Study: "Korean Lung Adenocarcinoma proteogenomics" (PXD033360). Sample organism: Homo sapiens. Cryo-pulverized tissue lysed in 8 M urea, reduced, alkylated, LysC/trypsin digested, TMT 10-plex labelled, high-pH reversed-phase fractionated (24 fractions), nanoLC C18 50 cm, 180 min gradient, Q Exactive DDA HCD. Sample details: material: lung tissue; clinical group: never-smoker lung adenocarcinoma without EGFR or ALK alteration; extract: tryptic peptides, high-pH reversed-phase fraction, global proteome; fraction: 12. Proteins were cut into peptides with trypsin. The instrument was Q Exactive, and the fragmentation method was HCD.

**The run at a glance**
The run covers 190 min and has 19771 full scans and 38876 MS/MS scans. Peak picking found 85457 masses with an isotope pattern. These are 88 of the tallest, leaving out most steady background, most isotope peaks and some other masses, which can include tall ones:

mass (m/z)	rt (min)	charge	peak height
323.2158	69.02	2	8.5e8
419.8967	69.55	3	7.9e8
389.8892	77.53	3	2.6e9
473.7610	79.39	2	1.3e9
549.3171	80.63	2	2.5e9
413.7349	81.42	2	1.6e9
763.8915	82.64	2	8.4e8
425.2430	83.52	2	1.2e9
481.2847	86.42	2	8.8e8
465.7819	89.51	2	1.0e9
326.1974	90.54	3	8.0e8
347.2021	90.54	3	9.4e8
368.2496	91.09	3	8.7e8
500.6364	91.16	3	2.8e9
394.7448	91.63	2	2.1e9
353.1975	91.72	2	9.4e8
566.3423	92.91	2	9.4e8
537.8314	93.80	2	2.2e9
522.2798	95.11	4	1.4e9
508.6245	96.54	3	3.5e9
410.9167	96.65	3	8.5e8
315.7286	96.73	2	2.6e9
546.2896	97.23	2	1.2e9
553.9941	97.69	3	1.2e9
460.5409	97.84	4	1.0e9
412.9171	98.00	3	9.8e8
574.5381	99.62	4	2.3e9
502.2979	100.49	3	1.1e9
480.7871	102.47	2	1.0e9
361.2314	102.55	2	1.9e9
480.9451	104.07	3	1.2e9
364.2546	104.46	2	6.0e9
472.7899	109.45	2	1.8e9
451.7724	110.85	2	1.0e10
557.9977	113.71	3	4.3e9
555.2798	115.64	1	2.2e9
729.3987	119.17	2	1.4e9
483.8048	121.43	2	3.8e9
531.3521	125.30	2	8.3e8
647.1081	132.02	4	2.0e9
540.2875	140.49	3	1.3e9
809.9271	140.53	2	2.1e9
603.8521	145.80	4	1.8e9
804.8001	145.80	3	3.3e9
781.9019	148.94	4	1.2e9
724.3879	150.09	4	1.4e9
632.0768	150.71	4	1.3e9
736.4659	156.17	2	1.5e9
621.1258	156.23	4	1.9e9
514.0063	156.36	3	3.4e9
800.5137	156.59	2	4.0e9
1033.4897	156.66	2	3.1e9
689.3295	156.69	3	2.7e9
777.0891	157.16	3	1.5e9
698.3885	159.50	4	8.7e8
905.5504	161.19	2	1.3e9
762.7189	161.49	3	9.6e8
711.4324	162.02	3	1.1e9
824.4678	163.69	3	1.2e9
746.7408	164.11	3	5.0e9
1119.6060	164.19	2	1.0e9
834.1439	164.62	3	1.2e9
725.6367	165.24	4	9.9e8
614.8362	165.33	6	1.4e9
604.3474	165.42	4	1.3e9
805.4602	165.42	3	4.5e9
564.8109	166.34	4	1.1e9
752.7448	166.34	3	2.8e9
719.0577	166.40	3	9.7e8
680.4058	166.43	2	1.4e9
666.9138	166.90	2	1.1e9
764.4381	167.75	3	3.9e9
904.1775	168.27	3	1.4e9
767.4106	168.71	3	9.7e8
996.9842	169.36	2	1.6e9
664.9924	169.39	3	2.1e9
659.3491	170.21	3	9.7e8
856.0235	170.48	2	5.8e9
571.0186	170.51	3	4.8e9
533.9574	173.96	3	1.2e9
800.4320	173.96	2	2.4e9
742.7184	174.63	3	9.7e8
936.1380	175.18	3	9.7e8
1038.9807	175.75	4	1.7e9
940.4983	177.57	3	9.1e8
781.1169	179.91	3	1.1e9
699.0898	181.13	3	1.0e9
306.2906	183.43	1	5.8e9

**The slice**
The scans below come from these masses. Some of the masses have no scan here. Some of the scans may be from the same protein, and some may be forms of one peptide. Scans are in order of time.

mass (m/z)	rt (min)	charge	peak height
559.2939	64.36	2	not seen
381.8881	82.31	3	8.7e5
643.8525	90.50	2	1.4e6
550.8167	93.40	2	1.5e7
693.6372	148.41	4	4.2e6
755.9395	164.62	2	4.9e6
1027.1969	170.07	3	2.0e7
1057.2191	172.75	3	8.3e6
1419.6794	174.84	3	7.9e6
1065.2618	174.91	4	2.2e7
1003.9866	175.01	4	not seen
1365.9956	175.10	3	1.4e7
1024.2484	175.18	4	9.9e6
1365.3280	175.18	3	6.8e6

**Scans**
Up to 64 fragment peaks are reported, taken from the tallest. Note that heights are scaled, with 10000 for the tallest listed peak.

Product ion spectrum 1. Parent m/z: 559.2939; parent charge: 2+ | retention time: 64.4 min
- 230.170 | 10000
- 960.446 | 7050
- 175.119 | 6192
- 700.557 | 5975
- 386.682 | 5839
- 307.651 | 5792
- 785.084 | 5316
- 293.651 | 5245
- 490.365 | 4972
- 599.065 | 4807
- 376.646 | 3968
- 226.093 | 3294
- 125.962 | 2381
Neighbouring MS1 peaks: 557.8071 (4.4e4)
Fragment ions: no ion series assigned
Candidate: no reliable match

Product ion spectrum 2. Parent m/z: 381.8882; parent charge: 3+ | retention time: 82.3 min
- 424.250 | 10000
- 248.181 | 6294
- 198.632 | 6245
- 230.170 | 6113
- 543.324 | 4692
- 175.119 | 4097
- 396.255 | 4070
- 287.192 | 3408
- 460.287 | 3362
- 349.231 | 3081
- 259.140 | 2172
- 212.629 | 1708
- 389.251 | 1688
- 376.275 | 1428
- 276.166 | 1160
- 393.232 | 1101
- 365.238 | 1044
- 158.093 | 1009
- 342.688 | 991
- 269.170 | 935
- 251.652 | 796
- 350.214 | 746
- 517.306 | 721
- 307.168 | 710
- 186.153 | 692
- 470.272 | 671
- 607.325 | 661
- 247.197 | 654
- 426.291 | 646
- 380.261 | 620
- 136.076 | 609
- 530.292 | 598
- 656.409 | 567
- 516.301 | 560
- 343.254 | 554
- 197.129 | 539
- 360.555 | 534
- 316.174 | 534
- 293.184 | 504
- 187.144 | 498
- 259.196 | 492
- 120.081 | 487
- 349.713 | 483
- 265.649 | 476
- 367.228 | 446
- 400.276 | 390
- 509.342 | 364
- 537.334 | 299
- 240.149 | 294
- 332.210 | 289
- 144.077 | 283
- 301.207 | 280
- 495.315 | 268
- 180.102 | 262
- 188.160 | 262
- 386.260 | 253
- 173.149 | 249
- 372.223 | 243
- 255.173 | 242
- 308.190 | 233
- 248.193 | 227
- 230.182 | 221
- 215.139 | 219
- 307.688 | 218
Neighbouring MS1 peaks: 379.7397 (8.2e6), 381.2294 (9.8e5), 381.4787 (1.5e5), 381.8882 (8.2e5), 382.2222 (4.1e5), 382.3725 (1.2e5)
Fragment ions: {"y1-NH3": 158.093, "y1": 175.119, "int IT-CO": 187.144, "int IT-H2O": 197.129, "b2²⁺": 212.629, "int IT": 215.139, "tag ion": 230.170, "y2-NH3": 259.140, "a1": 259.196, "b3²⁺": 269.170, "y2": 276.166, "b1": 287.192, "b4²⁺": 342.688, "parent-CH4SO³⁺": 360.555, "y3-NH3": 372.223, "y3": 389.251, "a2": 396.255, "b2": 424.250, "y4": 460.287, "a3": 509.342, "b3": 537.334, "y5-CH4SO": 543.324, "y5": 607.325, "y6-CH4SO": 656.409}
Candidate: [TMT6plex]-GHLM[Oxidation]AITR
Assignment confidence: 0.99
Protein: DNA-directed RNA polymerase II subunit RPB1 (POLR2A, P24928)

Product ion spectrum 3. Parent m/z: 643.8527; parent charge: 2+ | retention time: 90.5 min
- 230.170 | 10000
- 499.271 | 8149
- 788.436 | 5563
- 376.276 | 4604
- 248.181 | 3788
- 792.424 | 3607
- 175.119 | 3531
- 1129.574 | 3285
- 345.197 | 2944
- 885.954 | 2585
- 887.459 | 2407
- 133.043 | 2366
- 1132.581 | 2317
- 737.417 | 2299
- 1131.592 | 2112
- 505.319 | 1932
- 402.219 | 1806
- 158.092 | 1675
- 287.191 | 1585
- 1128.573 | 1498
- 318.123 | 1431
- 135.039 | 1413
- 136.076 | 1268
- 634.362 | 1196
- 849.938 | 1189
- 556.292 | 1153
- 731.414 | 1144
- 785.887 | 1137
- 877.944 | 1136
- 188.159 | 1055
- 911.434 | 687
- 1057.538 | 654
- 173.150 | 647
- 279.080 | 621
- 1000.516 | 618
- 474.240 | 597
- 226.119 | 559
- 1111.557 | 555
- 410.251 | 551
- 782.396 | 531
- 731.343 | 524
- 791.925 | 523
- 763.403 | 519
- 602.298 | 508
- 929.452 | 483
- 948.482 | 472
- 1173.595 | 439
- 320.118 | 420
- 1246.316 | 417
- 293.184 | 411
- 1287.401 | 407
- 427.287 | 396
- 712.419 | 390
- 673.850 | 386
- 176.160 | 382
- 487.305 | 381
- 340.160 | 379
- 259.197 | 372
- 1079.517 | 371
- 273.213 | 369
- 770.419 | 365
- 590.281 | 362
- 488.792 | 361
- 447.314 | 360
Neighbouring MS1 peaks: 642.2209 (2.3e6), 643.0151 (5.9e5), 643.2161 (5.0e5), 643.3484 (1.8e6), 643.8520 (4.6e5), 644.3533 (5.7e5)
Fragment ions: {"tag ion": 230.170, "a1": 259.197, "b1": 287.191, "y1": 376.276, "y2-H2O": 487.305, "b3": 499.271, "y2": 505.319, "b4": 556.292, "y3": 634.362, "y4": 731.414, "y5-H2O": 770.419, "b6": 782.396, "y5": 788.436, "b7": 911.434, "y7": 1000.516}
Candidate: [TMT6plex]-GPDGPEEK[TMT6plex]
Assignment confidence: 0.99
Protein: U1 small nuclear ribonucleoprotein 70 kDa (SNRNP70, P08621)

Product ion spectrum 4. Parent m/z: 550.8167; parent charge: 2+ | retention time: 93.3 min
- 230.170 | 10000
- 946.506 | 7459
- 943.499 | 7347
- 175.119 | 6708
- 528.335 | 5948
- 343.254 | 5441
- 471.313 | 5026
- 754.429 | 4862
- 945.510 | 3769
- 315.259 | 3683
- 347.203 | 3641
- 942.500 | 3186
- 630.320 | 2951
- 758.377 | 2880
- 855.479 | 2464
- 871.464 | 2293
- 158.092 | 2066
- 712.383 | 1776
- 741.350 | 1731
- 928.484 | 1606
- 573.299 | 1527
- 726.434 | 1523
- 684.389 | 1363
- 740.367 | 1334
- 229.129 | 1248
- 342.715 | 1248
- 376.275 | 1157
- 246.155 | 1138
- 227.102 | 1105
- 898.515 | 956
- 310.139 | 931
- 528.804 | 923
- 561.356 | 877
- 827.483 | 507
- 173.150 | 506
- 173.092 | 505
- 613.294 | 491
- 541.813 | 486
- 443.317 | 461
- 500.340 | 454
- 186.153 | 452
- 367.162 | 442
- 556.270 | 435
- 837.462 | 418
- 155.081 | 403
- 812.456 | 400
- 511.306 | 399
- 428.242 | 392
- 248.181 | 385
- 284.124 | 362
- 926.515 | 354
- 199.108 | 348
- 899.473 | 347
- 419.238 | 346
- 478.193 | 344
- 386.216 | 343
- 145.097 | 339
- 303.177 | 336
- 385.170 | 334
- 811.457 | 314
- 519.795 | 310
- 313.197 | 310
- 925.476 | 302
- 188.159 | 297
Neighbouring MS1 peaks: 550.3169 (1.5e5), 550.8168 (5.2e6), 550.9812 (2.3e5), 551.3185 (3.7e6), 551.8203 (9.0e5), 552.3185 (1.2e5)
Fragment ions: {"int TA-CO": 145.097, "int GP": 155.081, "y1-NH3": 158.092, "int TA": 173.092, "y1": 175.119, "int PE-CO": 199.108, "int PE": 227.102, "y2-NH3": 229.129, "tag ion": 230.170, "y2": 246.155, "int GPE": 284.124, "a1": 315.259, "b1": 343.254, "y3": 347.203, "int GPET": 385.170, "a2": 443.317, "b2": 471.313, "a3": 500.340, "b3-NH3": 511.306, "b3": 528.335, "parent-H2O²⁺": 541.813, "y5-NH3": 556.270, "y5": 573.299, "y6-NH3": 613.294, "y6": 630.320, "a5": 726.434, "y7-H2O": 740.367, "y7-NH3": 741.350, "b5": 754.429, "y7": 758.377, "a6": 827.483, "b6-H2O": 837.462, "b6": 855.479, "a7": 898.515, "b7": 926.515}
Candidate: [TMT6plex]-LQGPETAR
Assignment confidence: 0.99
Protein: Glycerol-3-phosphate dehydrogenase [NAD(+)], cytoplasmic (GPD1, P21695)

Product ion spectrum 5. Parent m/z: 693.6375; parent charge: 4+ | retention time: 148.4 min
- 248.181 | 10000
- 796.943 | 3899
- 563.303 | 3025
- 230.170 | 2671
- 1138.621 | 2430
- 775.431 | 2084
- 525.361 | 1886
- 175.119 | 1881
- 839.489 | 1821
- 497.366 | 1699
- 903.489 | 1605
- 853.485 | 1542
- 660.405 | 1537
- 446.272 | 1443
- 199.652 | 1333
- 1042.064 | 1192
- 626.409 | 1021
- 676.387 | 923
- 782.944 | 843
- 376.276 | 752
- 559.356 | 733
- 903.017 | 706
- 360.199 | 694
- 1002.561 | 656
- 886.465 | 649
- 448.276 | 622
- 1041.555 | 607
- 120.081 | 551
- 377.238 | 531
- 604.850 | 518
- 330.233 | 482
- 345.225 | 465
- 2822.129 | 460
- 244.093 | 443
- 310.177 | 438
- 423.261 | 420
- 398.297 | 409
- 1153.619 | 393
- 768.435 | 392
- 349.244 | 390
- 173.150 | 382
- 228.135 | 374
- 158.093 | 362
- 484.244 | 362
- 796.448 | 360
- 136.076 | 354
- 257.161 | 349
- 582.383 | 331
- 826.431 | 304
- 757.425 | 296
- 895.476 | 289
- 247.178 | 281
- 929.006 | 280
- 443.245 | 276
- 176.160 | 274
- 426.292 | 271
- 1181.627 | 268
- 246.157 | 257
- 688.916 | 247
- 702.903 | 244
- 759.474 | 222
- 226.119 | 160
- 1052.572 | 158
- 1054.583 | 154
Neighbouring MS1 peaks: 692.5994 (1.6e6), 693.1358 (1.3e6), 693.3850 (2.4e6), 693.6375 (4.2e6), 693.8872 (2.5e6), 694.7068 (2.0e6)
Fragment ions: {"y1-NH3": 158.093, "y1": 175.119, "tag ion": 230.170, "y2-NH3": 257.161, "y3": 345.225, "b2-CH4SO": 426.292, "y8-H2O²⁺": 443.245, "y4": 446.272, "b3-CH4SO": 525.361, "y5": 559.356, "b4-CH4SO": 626.409, "y6": 660.405, "y7-H2O": 757.425, "y7": 775.431, "y8-NH3": 886.465, "y8": 903.489, "y17²⁺": 929.006, "y19²⁺": 1041.555, "y19²⁺ isotope": 1042.064}
Candidate: [TMT6plex]-M[Oxidation]IVTPQSNRPVMGIVQDTLTAVR
Assignment confidence: 0.90
Protein: DNA-directed RNA polymerase II subunit RPB1 (POLR2A, P24928)

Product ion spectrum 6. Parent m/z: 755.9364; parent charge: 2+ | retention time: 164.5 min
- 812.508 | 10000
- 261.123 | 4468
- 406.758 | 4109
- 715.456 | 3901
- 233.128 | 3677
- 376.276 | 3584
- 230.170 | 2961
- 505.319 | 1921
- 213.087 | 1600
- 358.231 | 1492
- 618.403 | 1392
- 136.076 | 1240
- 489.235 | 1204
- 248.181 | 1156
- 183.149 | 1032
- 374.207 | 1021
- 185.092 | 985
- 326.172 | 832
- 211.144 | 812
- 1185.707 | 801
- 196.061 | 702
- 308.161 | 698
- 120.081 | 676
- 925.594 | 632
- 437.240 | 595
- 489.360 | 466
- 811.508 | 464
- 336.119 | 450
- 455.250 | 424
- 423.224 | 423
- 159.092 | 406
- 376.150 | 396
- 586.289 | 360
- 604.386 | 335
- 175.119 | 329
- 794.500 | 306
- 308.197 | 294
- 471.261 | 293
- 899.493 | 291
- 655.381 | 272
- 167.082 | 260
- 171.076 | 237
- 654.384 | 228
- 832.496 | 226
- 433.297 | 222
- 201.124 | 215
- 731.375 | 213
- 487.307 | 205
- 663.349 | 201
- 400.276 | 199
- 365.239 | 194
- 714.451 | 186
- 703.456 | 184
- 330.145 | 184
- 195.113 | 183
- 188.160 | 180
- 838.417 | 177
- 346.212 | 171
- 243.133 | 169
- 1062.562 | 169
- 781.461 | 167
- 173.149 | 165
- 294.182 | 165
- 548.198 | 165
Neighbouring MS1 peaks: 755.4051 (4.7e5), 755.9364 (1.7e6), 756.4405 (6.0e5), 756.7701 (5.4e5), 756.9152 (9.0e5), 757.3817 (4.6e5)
Fragment ions: {"imm. Y": 136.076, "int PI-CO": 183.149, "a2": 185.092, "int PP": 195.113, "int PI": 211.144, "b2": 213.087, "tag ion": 230.170, "int PY-CO": 233.128, "int LE": 243.133, "int PY": 261.123, "b3-H2O": 308.161, "int PIP": 308.197, "b3": 326.172, "int IPY": 374.207, "y1": 376.276, "y5²⁺": 406.758, "b4": 423.224, "int PPLE": 437.240, "int PIPY": 471.261, "y2-H2O": 487.307, "y2": 505.319, "b5": 586.289, "y3": 618.403, "y4": 715.456, "y5-H2O": 794.500, "y5": 812.508, "y6": 925.594, "y8": 1185.707}
Candidate: DPIPYLPPLEK[TMT6plex]
Assignment confidence: 0.99
Protein: U1 small nuclear ribonucleoprotein 70 kDa (SNRNP70, P08621)

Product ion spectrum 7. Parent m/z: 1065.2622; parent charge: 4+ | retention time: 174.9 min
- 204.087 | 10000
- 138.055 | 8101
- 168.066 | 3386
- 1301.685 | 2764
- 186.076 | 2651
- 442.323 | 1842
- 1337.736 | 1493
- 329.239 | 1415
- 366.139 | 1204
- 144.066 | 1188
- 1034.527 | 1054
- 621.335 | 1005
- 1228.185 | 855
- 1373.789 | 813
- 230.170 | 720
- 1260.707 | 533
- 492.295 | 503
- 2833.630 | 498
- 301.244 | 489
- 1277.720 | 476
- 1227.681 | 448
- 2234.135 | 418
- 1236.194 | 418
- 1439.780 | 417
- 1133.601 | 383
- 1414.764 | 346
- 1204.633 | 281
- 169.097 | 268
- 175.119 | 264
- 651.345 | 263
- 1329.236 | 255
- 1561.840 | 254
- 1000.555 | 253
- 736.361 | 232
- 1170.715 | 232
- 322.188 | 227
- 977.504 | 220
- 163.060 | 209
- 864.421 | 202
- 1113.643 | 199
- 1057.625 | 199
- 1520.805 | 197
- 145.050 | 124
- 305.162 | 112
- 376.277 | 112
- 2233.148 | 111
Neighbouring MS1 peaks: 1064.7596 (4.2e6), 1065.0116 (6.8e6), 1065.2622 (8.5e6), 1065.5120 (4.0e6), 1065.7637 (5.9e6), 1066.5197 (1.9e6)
Fragment ions: {"HexNAc fragment oxonium": 138.055, "HexNAc fragment oxonium": 144.066, "HexNAc-2H2O oxonium": 168.066, "int PA": 169.097, "y1": 175.119, "HexNAc-H2O oxonium": 186.076, "HexNAc oxonium": 204.087, "tag ion": 230.170, "a1": 301.244, "y2-NH3": 305.162, "y2": 322.188, "b1": 329.239, "HexHexNAc oxonium": 366.139, "b2": 442.323, "y4": 492.295, "y5": 621.335, "y12²⁺": 651.345, "y6": 736.361, "y7": 864.421, "y8": 977.504, "y9": 1034.527, "b8": 1057.625, "y10": 1133.601, "b9": 1170.715, "y11": 1204.633, "Y0²⁺": 1236.194, "y12": 1301.685, "Y1²⁺": 1337.736, "y13": 1414.764, "y14": 1561.840}
Candidate: [TMT6plex]-VLPN[Glycan:HexNAc4Hex6]GSLFLPAVGIQDEGIFR with an M+2 precursor
Assignment confidence: 0.90
Protein: Advanced glycosylation end product-specific receptor (AGER, Q15109)

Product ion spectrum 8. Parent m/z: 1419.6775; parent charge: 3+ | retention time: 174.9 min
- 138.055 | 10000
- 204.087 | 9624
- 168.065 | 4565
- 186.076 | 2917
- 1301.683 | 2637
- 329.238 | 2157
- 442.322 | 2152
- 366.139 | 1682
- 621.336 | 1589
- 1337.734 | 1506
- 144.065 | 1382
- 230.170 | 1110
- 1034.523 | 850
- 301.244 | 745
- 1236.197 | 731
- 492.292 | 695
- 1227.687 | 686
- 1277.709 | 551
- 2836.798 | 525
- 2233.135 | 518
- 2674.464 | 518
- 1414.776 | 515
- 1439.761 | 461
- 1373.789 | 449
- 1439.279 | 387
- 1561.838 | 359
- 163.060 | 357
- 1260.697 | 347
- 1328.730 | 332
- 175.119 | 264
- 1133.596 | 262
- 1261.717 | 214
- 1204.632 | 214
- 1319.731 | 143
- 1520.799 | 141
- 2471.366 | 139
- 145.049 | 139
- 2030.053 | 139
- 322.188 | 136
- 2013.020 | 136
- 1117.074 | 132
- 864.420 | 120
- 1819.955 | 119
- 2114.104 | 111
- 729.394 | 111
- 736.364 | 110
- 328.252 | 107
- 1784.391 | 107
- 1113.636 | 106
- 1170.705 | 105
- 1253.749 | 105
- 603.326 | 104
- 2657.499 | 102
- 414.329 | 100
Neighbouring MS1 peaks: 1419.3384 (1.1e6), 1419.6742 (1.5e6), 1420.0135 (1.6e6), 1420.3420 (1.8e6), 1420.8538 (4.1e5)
Fragment ions: {"HexNAc fragment oxonium": 138.055, "HexNAc fragment oxonium": 144.065, "HexNAc-2H2O oxonium": 168.065, "y1": 175.119, "HexNAc-H2O oxonium": 186.076, "HexNAc oxonium": 204.087, "tag ion": 230.170, "a1": 301.244, "y2": 322.188, "b1": 329.238, "HexHexNAc oxonium": 366.139, "a2": 414.329, "b2": 442.322, "y4": 492.292, "y5-H2O": 603.326, "y5": 621.336, "y6": 736.364, "y7": 864.420, "y9": 1034.523, "y10": 1133.596, "b9": 1170.705, "y11": 1204.632, "Y0²⁺": 1236.197, "y12": 1301.683, "Y1²⁺": 1337.734, "y13": 1414.776, "Y2²⁺": 1439.279, "y14": 1561.838, "y19": 2030.053, "Y0": 2471.366, "Y1": 2674.464}
Candidate: [TMT6plex]-VLPN[Glycan:HexNAc4Hex6]GSLFLPAVGIQDEGIFR with an M+1 precursor
Assignment confidence: 0.90
Protein: Advanced glycosylation end product-specific receptor (AGER, Q15109)

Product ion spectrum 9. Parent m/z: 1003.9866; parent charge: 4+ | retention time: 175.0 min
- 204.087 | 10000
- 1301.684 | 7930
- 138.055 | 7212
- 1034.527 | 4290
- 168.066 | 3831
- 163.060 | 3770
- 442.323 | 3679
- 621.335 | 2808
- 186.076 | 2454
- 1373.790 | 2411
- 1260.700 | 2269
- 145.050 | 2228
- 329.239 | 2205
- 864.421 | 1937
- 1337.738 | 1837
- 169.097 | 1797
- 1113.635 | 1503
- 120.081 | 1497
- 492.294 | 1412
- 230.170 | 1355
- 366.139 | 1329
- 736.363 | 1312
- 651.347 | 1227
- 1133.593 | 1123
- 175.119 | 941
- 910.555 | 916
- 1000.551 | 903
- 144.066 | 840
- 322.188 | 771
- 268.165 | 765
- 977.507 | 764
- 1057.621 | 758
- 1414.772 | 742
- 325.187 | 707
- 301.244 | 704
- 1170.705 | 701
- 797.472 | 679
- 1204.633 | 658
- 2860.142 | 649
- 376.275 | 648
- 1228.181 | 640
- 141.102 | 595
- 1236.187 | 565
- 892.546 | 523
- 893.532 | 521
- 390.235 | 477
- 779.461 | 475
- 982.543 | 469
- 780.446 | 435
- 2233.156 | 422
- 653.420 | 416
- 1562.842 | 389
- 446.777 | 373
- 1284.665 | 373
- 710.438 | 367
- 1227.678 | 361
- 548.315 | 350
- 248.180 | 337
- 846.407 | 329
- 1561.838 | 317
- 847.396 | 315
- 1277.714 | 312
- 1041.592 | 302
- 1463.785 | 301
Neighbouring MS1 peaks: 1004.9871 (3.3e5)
Fragment ions: {"imm. F": 120.081, "HexNAc fragment oxonium": 138.055, "int PA-CO": 141.102, "HexNAc fragment oxonium": 144.066, "HexNAc-2H2O oxonium": 168.066, "int PA": 169.097, "y1": 175.119, "HexNAc-H2O oxonium": 186.076, "HexNAc oxonium": 204.087, "tag ion": 230.170, "int PAV": 268.165, "a1": 301.244, "y2": 322.188, "int LPN": 325.187, "b1": 329.239, "HexHexNAc oxonium": 366.139, "b2": 442.323, "y4": 492.294, "y5": 621.335, "y12²⁺": 651.347, "b4": 653.420, "b5": 710.438, "y6": 736.363, "b6-H2O": 779.461, "b6-NH3": 780.446, "b6": 797.472, "y7-H2O": 846.407, "y7-NH3": 847.396, "y7": 864.421, "b7-H2O": 892.546, "b7-NH3": 893.532, "b7": 910.555, "y8": 977.507, "y9": 1034.527, "b8": 1057.621, "y10": 1133.593, "b9": 1170.705, "y11": 1204.633, "Y0²⁺": 1236.187, "y12-NH3": 1284.665, "y12": 1301.684, "Y1²⁺": 1337.738, "y13": 1414.772, "y14": 1561.838, "y14 isotope": 1562.842}
Candidate: [TMT6plex]-VLPN[Glycan:HexNAc2Hex7]GSLFLPAVGIQDEGIFR with an M+1 precursor
Assignment confidence: 0.90
Protein: Advanced glycosylation end product-specific receptor (AGER, Q15109)

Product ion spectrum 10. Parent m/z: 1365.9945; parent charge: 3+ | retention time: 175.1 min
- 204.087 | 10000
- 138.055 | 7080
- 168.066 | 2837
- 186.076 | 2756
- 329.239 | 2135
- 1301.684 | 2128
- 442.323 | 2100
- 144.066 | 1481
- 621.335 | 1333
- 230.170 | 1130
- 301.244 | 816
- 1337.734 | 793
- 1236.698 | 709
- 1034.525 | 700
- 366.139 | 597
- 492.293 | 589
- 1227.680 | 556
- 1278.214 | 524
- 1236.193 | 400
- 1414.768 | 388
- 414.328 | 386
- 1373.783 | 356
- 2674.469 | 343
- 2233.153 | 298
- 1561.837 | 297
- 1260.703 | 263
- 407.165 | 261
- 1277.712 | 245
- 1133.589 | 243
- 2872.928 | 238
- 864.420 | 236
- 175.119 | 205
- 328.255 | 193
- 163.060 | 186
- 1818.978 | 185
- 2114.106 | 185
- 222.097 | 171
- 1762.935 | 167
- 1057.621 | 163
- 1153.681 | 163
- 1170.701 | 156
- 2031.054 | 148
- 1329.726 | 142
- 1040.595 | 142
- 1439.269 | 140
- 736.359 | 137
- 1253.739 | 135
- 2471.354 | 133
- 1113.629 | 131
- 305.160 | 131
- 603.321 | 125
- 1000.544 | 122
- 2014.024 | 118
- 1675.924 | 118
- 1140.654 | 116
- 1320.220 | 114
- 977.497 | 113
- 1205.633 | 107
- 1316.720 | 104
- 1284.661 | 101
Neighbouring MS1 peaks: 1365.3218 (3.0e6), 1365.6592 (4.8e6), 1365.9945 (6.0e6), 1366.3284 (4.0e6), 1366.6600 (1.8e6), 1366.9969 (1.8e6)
Fragment ions: {"HexNAc fragment oxonium": 138.055, "HexNAc fragment oxonium": 144.066, "HexNAc-2H2O oxonium": 168.066, "y1": 175.119, "HexNAc-H2O oxonium": 186.076, "HexNAc oxonium": 204.087, "tag ion": 230.170, "a1": 301.244, "y2-NH3": 305.160, "b1": 329.239, "HexHexNAc oxonium": 366.139, "a2": 414.328, "b2": 442.323, "y4": 492.293, "y5-H2O": 603.321, "y5": 621.335, "y6": 736.359, "y7": 864.420, "y8": 977.497, "y9": 1034.525, "b8-NH3": 1040.595, "b8": 1057.621, "y10": 1133.589, "b9-NH3": 1153.681, "b9": 1170.701, "Y0²⁺": 1236.193, "Y0²⁺ isotope": 1236.698, "y12-NH3": 1284.661, "y12": 1301.684, "Y1²⁺": 1337.734, "y13": 1414.768, "Y2²⁺": 1439.269, "y14": 1561.837, "y17": 1818.978, "Y1": 2674.469}
Candidate: [TMT6plex]-VLPN[Glycan:HexNAc4Hex5]GSLFLPAVGIQDEGIFR with an M+2 precursor
Assignment confidence: 0.90
Protein: Advanced glycosylation end product-specific receptor (AGER, Q15109)

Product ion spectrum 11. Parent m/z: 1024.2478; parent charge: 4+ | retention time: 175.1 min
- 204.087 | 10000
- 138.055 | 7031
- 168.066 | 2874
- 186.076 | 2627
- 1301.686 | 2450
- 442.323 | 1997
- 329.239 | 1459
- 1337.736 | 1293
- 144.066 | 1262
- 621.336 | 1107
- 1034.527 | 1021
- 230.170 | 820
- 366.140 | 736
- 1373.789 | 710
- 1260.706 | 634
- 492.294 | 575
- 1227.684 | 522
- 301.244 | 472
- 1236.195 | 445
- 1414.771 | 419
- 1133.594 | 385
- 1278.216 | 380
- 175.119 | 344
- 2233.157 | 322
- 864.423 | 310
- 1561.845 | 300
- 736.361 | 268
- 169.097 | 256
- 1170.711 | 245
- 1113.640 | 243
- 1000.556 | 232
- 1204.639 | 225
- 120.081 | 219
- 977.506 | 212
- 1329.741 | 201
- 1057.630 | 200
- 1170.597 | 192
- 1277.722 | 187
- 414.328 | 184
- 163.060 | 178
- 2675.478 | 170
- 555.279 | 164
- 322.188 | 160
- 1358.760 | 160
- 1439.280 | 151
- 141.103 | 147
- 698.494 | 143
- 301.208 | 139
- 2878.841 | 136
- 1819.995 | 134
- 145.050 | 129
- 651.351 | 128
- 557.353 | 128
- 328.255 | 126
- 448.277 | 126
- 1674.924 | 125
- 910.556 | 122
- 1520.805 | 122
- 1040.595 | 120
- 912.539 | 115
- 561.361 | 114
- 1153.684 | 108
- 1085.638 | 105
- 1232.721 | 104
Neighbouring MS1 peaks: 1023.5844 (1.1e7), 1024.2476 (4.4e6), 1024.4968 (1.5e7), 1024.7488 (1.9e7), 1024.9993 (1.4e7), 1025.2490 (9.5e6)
Fragment ions: {"imm. F": 120.081, "HexNAc fragment oxonium": 138.055, "int PA-CO": 141.103, "HexNAc fragment oxonium": 144.066, "HexNAc-2H2O oxonium": 168.066, "int PA": 169.097, "y1": 175.119, "HexNAc-H2O oxonium": 186.076, "HexNAc oxonium": 204.087, "tag ion": 230.170, "a1": 301.244, "y2": 322.188, "b1": 329.239, "HexHexNAc oxonium": 366.140, "a2": 414.328, "b2": 442.323, "y4": 492.294, "y5": 621.336, "y12²⁺": 651.351, "y6": 736.361, "y7": 864.423, "b7": 910.556, "y8": 977.506, "y9": 1034.527, "b8-NH3": 1040.595, "b8": 1057.630, "y10": 1133.594, "b9-NH3": 1153.684, "b9": 1170.711, "y11": 1204.639, "Y0²⁺": 1236.195, "y12": 1301.686, "Y1²⁺": 1337.736, "y13": 1414.771, "Y2²⁺": 1439.280, "y14": 1561.845, "y15": 1674.924}
Candidate: [TMT6plex]-VLPN[Glycan:HexNAc4Hex5]GSLFLPAVGIQDEGIFR
Assignment confidence: 0.90
Protein: Advanced glycosylation end product-specific receptor (AGER, Q15109)

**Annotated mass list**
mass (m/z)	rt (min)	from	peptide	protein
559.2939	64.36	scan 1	unlabelled	-
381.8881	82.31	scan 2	[TMT6plex]-GHLM[Oxidation]AITR	POLR2A
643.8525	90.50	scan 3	[TMT6plex]-GPDGPEEK[TMT6plex]	SNRNP70
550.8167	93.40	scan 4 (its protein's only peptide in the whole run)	[TMT6plex]-LQGPETAR	GPD1 (rests on one peptide)
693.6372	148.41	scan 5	[TMT6plex]-M[Oxidation]IVTPQSNRPVMGIVQDTLTAVR	POLR2A
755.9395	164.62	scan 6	DPIPYLPPLEK[TMT6plex]	SNRNP70
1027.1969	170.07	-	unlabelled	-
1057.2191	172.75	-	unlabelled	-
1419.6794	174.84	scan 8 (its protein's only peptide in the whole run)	[TMT6plex]-VLPN[Glycan:HexNAc4Hex6]GSLFLPAVGIQDEGIFR with an M+1 precursor	AGER (rests on one peptide)
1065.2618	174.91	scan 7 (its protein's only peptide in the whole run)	[TMT6plex]-VLPN[Glycan:HexNAc4Hex6]GSLFLPAVGIQDEGIFR with an M+2 precursor	AGER (rests on one peptide)
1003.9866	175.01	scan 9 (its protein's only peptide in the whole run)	[TMT6plex]-VLPN[Glycan:HexNAc2Hex7]GSLFLPAVGIQDEGIFR with an M+1 precursor	AGER (rests on one peptide)
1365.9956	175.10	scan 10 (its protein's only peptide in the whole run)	[TMT6plex]-VLPN[Glycan:HexNAc4Hex5]GSLFLPAVGIQDEGIFR with an M+2 precursor	AGER (rests on one peptide)
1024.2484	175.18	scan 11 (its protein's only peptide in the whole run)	[TMT6plex]-VLPN[Glycan:HexNAc4Hex5]GSLFLPAVGIQDEGIFR	AGER (rests on one peptide)
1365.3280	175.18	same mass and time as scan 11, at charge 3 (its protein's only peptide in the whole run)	[TMT6plex]-VLPN[Glycan:HexNAc4Hex5]GSLFLPAVGIQDEGIFR	AGER (rests on one peptide)

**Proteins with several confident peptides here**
- Scans 2 and 5: 2 peptides of DNA-directed RNA polymerase II subunit RPB1 (POLR2A, P24928). These scans cover residues 524-546 and 1409-1416 of its 1970 residues.
- Scans 3 and 6: 2 peptides of U1 small nuclear ribonucleoprotein 70 kDa (SNRNP70, P08621). These scans cover residues 17-27 and 339-346 of its 437 residues.